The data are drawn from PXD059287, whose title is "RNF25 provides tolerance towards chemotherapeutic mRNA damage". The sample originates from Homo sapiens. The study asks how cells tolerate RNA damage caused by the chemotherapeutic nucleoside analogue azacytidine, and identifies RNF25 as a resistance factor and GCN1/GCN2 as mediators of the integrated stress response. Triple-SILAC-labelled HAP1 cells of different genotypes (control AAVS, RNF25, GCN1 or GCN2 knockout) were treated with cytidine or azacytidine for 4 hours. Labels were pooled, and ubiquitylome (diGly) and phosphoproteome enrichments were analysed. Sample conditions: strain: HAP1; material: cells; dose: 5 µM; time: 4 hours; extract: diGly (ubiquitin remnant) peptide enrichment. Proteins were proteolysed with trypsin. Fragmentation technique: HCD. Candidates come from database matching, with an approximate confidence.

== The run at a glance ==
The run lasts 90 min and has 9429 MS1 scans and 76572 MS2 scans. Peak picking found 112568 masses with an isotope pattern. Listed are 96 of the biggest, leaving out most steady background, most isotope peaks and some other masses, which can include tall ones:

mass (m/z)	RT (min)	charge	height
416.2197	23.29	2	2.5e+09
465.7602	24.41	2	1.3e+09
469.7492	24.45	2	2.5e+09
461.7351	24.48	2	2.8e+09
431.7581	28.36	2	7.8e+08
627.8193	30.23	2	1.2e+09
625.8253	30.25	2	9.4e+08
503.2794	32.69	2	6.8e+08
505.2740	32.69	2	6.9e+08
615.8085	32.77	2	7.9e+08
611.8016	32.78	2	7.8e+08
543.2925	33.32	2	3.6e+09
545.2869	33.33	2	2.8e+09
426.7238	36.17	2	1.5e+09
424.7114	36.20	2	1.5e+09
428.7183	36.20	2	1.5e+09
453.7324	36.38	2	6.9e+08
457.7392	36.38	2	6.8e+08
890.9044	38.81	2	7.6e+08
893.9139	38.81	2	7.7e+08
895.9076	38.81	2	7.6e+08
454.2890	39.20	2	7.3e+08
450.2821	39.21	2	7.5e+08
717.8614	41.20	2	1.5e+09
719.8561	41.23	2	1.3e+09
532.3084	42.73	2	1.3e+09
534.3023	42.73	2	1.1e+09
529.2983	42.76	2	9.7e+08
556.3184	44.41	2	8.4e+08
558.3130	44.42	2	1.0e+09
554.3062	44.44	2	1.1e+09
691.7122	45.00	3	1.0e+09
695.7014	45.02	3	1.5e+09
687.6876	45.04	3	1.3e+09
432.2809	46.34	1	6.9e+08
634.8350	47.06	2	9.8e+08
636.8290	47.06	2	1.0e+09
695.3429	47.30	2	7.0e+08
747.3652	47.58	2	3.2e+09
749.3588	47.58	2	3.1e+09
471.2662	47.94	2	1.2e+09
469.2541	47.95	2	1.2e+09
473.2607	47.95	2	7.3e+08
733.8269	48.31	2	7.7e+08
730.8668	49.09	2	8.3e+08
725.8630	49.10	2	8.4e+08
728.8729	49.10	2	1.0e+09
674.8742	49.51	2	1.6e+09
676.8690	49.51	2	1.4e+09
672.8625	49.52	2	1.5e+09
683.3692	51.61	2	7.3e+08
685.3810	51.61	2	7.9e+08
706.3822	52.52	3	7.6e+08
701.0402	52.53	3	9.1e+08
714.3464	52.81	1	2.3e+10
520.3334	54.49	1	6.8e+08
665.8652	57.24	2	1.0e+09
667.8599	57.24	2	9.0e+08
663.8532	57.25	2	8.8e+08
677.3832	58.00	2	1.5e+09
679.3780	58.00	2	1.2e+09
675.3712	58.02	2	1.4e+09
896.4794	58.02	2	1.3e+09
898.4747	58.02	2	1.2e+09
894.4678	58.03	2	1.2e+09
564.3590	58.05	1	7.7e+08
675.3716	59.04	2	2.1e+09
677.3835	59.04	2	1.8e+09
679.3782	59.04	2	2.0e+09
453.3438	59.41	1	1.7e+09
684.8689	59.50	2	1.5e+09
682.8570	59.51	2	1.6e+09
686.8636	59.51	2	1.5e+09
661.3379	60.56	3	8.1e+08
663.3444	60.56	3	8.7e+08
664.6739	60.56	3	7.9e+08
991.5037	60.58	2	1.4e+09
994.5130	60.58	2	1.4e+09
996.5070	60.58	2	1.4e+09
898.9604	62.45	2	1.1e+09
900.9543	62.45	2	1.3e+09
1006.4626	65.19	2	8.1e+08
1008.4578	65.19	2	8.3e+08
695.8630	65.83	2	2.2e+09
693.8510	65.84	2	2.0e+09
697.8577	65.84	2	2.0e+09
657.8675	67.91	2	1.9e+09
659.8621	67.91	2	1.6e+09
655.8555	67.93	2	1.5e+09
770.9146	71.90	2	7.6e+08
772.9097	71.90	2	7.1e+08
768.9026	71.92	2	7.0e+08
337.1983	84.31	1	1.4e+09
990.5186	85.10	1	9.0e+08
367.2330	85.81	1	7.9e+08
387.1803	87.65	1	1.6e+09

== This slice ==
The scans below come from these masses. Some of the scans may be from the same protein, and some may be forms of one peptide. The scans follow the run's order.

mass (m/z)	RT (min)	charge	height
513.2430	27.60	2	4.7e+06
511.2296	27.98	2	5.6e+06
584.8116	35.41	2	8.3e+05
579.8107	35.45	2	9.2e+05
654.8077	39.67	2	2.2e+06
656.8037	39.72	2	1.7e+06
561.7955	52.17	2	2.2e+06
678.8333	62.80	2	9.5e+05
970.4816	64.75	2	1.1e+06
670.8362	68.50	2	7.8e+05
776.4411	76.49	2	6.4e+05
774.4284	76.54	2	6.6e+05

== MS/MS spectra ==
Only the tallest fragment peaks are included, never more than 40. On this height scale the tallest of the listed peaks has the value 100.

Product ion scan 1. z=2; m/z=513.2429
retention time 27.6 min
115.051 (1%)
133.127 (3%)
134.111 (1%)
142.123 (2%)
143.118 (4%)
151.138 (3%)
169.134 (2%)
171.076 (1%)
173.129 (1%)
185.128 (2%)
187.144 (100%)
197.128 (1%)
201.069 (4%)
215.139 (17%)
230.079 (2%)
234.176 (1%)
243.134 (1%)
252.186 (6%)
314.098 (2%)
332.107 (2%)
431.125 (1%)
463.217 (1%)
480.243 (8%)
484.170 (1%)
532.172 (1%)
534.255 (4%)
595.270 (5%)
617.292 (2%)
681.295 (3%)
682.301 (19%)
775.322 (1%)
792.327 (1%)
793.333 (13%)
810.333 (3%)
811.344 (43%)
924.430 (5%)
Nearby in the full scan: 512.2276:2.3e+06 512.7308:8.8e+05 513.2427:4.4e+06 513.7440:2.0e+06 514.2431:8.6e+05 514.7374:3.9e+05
Interpreted peaks: 151.138 y1 +K[+4.0251], 252.186 y2 +T, 480.243 y3 +C[+125.0477], 595.270 y4 +D, 682.301 y5 +S, 811.344 y6 +E, 924.430 y7 +L, 215.139 b2 +TL, 133.127 y1-H2O, 134.111 y1-NH3, 234.176 y2-H2O, 463.217 y3-NH3, 793.333 y6-H2O, 197.128 b2-H2O, 187.144 a2, 243.134 internal LE, 314.098 internal ESD-H2O, 332.107 internal ESD, 431.125 internal SDC[+125.0477], 532.172 internal SDC[+125.0477]T
Proposed sequence: TLESDC[+125.0477]TK[+4.0251] (0.90)

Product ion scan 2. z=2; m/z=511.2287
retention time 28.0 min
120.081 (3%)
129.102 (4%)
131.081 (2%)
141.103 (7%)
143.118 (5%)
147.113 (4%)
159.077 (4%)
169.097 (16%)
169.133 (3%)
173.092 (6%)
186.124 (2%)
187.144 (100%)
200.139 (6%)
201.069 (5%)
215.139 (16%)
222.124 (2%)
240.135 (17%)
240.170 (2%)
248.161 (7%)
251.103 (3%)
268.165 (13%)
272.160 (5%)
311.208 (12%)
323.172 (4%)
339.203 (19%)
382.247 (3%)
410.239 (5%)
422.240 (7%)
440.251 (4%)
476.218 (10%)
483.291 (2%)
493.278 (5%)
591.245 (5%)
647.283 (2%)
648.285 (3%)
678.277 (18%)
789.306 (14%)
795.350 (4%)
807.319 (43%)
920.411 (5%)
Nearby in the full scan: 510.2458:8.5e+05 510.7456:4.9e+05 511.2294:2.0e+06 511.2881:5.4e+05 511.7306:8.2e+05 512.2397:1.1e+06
Against scan 1, the neutral mass is about 4.03 Da lighter. The peaks in common include scan 1's b2. Shifted by that mass: scan 1's y1 to 147.113, y2 to 248.161, y3 to 476.218, y4 to 591.245, y5 to 678.277.
Interpreted peaks: 147.113 y1 +K, 248.161 y2 +T, 476.218 y3 +C[+125.0477], 591.245 y4 +D, 678.277 y5 +S, 807.319 y6 +E, 920.411 y7 +L, 215.139 b2 +TL, 129.102 y1-H2O, 789.306 y6-H2O, 187.144 a2
Proposed sequence: TLESDC[+125.0477]TK (0.90)

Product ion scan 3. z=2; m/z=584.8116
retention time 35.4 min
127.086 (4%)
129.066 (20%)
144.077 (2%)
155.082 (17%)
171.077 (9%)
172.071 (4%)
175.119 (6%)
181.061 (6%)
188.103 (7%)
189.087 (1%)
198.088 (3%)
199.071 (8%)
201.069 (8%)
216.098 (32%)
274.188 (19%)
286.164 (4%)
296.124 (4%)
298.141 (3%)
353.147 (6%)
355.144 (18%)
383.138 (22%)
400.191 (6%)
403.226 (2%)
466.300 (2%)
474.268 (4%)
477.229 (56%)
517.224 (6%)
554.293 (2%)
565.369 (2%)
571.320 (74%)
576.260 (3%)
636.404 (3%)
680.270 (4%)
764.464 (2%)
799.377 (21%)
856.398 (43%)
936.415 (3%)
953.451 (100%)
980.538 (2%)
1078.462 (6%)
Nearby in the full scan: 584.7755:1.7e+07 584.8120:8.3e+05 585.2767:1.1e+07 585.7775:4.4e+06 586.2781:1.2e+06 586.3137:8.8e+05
Interpreted peaks: 466.300 y4, 565.369 y5 +V, 636.404 y6 +A, 764.464 y7 +Q, 980.538 y9 +SE, 189.087 b2 +TS, 171.077 b2-H2O
Proposed sequence: TSSEQAVALPR(+10.01) (0.70)

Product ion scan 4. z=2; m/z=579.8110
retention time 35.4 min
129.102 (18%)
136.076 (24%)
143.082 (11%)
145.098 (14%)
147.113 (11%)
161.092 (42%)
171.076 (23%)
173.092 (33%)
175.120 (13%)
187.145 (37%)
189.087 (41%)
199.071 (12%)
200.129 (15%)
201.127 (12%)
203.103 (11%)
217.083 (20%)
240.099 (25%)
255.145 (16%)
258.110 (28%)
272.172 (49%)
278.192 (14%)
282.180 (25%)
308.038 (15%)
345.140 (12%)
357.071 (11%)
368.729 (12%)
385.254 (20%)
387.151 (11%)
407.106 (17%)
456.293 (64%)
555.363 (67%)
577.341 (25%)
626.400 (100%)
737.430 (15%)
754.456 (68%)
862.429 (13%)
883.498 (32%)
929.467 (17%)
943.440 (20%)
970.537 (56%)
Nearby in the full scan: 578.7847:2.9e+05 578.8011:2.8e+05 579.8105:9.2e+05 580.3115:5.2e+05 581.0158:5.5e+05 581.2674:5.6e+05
Interpreted peaks: 175.120 y1 +R, 272.172 y2 +P, 385.254 y3 +L, 456.293 y4 +A, 555.363 y5 +V, 626.400 y6 +A, 754.456 y7 +Q, 883.498 y8 +E, 970.537 y9 +S, 189.087 b2 +TS, 255.145 y2-NH3, 737.430 y7-NH3, 171.076 b2-H2O, 258.110 b3-H2O, 387.151 b4-H2O, 161.092 a2, 199.071 internal SE-H2O, 217.083 internal SE, 282.180 internal ALP, 345.140 internal SEQ
Proposed sequence: TSSEQAVALPR (0.99)

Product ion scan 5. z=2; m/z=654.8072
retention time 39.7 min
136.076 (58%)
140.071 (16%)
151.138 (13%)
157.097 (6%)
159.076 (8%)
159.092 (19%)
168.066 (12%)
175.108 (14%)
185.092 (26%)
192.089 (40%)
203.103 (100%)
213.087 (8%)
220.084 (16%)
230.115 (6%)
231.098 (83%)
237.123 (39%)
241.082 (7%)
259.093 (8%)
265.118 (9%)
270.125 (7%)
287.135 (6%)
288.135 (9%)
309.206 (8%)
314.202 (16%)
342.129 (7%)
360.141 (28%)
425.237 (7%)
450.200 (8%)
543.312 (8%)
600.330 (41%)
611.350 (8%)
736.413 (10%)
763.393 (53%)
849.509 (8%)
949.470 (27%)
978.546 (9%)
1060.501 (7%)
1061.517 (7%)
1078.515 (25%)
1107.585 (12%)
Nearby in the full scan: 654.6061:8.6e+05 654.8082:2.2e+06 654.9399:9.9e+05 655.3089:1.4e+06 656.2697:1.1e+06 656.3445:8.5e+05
Interpreted peaks: 151.138 y1 +K(+4.03), 314.202 y2 +Y, 543.312 y4 +TQ, 600.330 y5 +G, 763.393 y6 +Y, 949.470 y7 +W, 1078.515 y8 +E, 231.098 b2 +TE, 360.141 b3 +E, 425.237 y3-NH3, 1060.501 y8-H2O, 213.087 b2-H2O, 342.129 b3-H2O, 203.103 a2, 159.076 internal GT, 230.115 internal TQ, 241.082 internal EE-H2O, 259.093 internal EE, 287.135 internal GTQ, 450.200 internal YGTQ, 136.076 Imm-Y, 159.092 Imm-W
Proposed sequence: TEEWYGTQYK(+4.03) (0.99)

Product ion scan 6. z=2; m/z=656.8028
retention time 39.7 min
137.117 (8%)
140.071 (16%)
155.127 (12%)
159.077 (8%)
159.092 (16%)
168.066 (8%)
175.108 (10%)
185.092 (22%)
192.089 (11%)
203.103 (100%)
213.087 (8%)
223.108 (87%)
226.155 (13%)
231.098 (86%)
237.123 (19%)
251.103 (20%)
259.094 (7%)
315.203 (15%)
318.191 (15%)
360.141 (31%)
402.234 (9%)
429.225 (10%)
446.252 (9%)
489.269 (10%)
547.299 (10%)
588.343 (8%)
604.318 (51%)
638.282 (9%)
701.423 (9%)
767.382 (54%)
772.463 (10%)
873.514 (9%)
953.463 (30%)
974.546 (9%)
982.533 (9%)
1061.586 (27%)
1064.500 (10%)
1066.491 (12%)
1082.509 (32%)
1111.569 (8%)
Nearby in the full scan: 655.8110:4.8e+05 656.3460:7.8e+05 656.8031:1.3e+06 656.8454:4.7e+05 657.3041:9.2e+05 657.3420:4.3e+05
Against scan 5, the neutral mass is about 3.99 Da heavier. Shared peaks include that scan's b2 and b3. Shifted by that mass: scan 5's y1 to 155.127, y2 to 318.191, y4 to 547.299, y5 to 604.318, y6 to 767.382.
Interpreted peaks: 155.127 y1 +K(+8.01), 318.191 y2 +Y, 446.252 y3 +Q, 547.299 y4 +T, 604.318 y5 +G, 767.382 y6 +Y, 953.463 y7 +W, 1082.509 y8 +E, 231.098 b2 +TE, 360.141 b3 +E, 137.117 y1-H2O, 429.225 y3-NH3, 1064.500 y8-H2O, 213.087 b2-H2O, 203.103 a2, 159.077 internal GT, 259.094 internal EE, 159.092 Imm-W
Proposed sequence: TEEWYGTQYK(+8.01) (0.99)

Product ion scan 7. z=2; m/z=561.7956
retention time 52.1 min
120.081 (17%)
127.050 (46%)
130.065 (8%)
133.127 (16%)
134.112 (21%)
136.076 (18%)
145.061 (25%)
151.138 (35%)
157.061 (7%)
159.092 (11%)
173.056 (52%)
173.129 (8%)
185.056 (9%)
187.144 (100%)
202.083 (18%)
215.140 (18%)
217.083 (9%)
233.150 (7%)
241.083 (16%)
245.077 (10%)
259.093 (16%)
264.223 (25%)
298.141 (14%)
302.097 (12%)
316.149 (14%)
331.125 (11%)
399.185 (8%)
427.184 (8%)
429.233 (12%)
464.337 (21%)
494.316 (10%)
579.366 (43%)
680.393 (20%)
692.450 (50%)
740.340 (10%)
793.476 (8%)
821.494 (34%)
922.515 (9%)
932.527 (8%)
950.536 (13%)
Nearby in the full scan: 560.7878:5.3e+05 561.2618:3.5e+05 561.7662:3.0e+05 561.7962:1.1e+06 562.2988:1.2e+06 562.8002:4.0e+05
Interpreted peaks: 151.138 y1 +K(+4.03), 264.223 y2 +I, 464.337 y4 +SL, 579.366 y5 +D, 692.450 y6 +L, 821.494 y7 +E, 950.536 y8 +E, 173.056 b2 +GD, 302.097 b3 +E, 133.127 y1-H2O, 134.112 y1-NH3, 932.527 y8-H2O, 145.061 a2, 217.083 internal DE-CO, 241.083 internal EE-H2O, 245.077 internal DE, 259.093 internal EE, 298.141 internal LDS-H2O, 316.149 internal LDS, 429.233 internal LDSL
Proposed sequence: GDEELDSLIK(+4.03) (0.99)

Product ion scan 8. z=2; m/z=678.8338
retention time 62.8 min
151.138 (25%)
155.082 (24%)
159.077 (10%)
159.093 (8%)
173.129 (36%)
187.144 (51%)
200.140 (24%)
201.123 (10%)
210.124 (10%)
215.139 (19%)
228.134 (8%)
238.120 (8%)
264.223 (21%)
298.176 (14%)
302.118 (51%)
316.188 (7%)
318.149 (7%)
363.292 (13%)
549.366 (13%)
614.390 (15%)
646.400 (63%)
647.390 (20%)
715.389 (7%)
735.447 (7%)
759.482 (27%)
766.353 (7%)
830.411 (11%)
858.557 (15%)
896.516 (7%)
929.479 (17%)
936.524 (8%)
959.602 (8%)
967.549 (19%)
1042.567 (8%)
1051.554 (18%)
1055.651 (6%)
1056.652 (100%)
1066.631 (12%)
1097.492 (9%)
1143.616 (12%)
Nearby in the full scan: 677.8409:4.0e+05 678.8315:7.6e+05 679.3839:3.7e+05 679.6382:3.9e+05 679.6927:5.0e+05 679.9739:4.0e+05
Interpreted peaks: 151.138 y1 +K(+4.03), 264.223 y2 +L, 363.292 y3 +V, 549.366 y4 +W, 735.447 y5 +W, 936.524 y7 +SN, 1051.554 y8 +D, 159.077 b2 +TG, 159.093 Imm-W
Proposed sequence: TGM(+15.99)DSNWWVLK(+4.03) (0.99)

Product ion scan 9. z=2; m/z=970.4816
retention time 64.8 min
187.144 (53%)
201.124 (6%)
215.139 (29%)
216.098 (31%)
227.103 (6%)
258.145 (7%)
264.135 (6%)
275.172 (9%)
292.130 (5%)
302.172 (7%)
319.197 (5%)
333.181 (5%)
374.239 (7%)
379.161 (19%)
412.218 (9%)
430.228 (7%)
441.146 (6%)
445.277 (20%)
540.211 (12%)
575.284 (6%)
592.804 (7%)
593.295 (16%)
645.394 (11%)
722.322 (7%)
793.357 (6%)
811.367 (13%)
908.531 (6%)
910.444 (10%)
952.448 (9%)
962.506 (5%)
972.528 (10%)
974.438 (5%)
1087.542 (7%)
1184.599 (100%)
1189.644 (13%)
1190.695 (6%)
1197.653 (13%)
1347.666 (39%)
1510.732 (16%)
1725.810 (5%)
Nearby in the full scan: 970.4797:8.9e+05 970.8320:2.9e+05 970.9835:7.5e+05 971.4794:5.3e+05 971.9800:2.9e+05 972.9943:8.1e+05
Interpreted peaks: 275.172 y2 +QK, 374.239 y3 +V, 445.277 y4 +A, 645.394 y6 +SI, 972.528 y8 +C[+125.0477]V, 1087.542 y9 +D, 1184.599 y10 +P, 592.804 y10^2, 1347.666 y11 +Y, 1510.732 y12 +Y, 1725.810 y14 +SQ, 215.139 b2 +TL, 302.172 b3 +S, 430.228 b4 +Q, 593.295 b5 +Y, 258.145 y2-NH3, 412.218 b4-H2O, 575.284 b5-H2O, 187.144 a2, 201.124 internal LS, 216.098 internal SQ, 264.135 internal QY-CO, 292.130 internal QY, 379.161 internal SQY, 441.146 internal PDC[+125.0477], 540.211 internal PDC[+125.0477]V
Proposed sequence: TLSQYYPDC[+125.0477]VSIAVQK (0.90)

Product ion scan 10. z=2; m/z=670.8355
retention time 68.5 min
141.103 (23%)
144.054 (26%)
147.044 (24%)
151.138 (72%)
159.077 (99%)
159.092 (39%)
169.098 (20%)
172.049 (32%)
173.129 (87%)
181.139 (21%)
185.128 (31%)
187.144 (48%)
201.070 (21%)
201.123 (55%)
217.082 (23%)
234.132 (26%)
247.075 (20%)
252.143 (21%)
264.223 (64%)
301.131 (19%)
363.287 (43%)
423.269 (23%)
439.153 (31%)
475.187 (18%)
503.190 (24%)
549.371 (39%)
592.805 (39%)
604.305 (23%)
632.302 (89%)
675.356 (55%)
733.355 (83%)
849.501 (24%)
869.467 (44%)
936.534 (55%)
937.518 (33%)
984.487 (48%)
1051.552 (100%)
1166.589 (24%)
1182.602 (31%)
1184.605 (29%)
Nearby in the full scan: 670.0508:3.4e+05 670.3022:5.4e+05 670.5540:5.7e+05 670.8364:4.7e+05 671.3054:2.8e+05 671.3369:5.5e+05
Compared with scan 8, this peptide measures about 16.00 Da lighter. Recurring here: scan 8's b2, y1, y2, y3, y4, y7 and y8.
Interpreted peaks: 151.138 y1 +K(+4.03), 264.223 y2 +L, 363.287 y3 +V, 549.371 y4 +W, 849.501 y6 +NW, 936.534 y7 +S, 1051.552 y8 +D, 1182.602 y9 +M, 159.077 b2 +TG, 503.190 internal DSNW, 159.092 Imm-W
Proposed sequence: TGMDSNWWVLK(+4.03) (0.99)

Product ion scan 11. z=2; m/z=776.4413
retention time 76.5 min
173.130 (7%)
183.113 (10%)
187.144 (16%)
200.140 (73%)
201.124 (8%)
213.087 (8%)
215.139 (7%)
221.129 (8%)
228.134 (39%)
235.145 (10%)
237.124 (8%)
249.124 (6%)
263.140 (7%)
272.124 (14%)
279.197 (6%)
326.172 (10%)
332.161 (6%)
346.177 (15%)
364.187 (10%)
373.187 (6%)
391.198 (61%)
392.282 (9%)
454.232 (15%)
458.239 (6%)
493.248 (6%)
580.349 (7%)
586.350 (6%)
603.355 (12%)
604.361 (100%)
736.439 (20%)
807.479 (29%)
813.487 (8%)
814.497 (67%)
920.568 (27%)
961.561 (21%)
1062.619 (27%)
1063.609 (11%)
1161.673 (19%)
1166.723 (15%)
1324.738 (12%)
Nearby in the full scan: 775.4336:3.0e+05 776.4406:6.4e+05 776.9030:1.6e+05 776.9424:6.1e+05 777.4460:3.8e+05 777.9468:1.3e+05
Interpreted peaks: 279.197 y2 +QK(+4.03), 392.282 y3 +L, 604.361 y5 +PD, 814.497 y7 +PI, 961.561 y8 +F, 1062.619 y9 +T, 1161.673 y10 +V, 1324.738 y11 +Y, 228.134 b2 +NL, 391.198 b3 +Y, 586.350 y5-H2O, 373.187 b3-H2O, 200.140 a2, 173.130 internal VT-CO, 183.113 internal VT-H2O, 201.124 internal VT, 213.087 internal PD, 221.129 internal TF-CO, 235.145 internal YV-CO, 249.124 internal TF, 263.140 internal YV, 326.172 internal IPD, 346.177 internal TFP, 364.187 internal YVT, 454.232 internal PDLQ
Proposed sequence: NLYVTFPIPDLQK(+4.03) (0.99)

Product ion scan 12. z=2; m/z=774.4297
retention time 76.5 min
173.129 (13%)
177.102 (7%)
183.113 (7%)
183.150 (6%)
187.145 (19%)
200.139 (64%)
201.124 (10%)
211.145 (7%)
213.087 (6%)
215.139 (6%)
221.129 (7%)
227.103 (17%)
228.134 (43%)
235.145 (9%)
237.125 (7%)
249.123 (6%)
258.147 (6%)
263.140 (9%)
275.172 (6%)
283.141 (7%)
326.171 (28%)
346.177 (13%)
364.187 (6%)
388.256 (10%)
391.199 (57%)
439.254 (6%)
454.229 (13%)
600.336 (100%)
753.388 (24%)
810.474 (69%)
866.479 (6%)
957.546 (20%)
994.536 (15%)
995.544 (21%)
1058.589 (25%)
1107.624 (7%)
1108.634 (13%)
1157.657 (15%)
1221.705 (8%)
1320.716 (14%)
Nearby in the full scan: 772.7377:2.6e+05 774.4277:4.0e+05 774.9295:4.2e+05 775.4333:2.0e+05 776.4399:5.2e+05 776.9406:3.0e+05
Relative to scan 11, this peptide measures about 4.02 Da lighter. Recurring here: scan 11's b2 and b3. Moved by the same mass: scan 11's y2 to 275.172, y3 to 388.256, y5 to 600.336, y7 to 810.474, y8 to 957.546.
Interpreted peaks: 275.172 y2 +QK, 388.256 y3 +L, 600.336 y5 +PD, 810.474 y7 +PI, 957.546 y8 +F, 1058.589 y9 +T, 1157.657 y10 +V, 1320.716 y11 +Y, 228.134 b2 +NL, 391.199 b3 +Y, 258.147 y2-NH3, 200.139 a2, 173.129 internal VT-CO, 183.113 internal VT-H2O, 183.150 internal PI-CO, 201.124 internal VT, 211.145 internal PI, 213.087 internal PD, 221.129 internal TF-CO, 235.145 internal YV-CO, 249.123 internal TF, 263.140 internal YV, 326.171 internal IPD, 346.177 internal TFP, 364.187 internal YVT, 439.254 internal IPDL, 454.229 internal PDLQ
Proposed sequence: NLYVTFPIPDLQK (0.99)

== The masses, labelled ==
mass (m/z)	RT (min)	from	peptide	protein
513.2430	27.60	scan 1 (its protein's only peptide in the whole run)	TLESDC[+125.0477]TK[+4.0251]	COG4 (rests on one peptide)
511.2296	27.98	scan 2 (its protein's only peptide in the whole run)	TLESDC[+125.0477]TK	COG4 (rests on one peptide)
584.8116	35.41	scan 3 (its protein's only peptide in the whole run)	TSSEQAVALPR(+10.01) (uncertain)	NFATC4, if the peptide is right (rests on one peptide)
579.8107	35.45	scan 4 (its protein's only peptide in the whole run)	TSSEQAVALPR	NFATC4 (rests on one peptide)
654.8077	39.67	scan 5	TEEWYGTQYK(+4.03)	IDE
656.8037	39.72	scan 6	TEEWYGTQYK(+8.01)	IDE
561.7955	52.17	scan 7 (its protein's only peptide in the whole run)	GDEELDSLIK(+4.03)	H2AZ1 (or a close relative) (rests on one peptide)
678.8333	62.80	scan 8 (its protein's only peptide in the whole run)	TGM(+15.99)DSNWWVLK(+4.03)	TAF1L (or a close relative) (rests on one peptide)
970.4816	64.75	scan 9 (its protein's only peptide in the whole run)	TLSQYYPDC[+125.0477]VSIAVQK	TET2 (rests on one peptide)
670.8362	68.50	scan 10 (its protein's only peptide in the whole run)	TGMDSNWWVLK(+4.03)	TAF1L (or a close relative) (rests on one peptide)
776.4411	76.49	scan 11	NLYVTFPIPDLQK(+4.03)	IDE
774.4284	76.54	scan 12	NLYVTFPIPDLQK	IDE

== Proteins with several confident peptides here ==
- Scans 5, 6, 11 and 12: 2 peptides of Insulin-degrading enzyme (IDE, P14735). These scans cover residues 312-324 and 492-501 of its 1019 residues.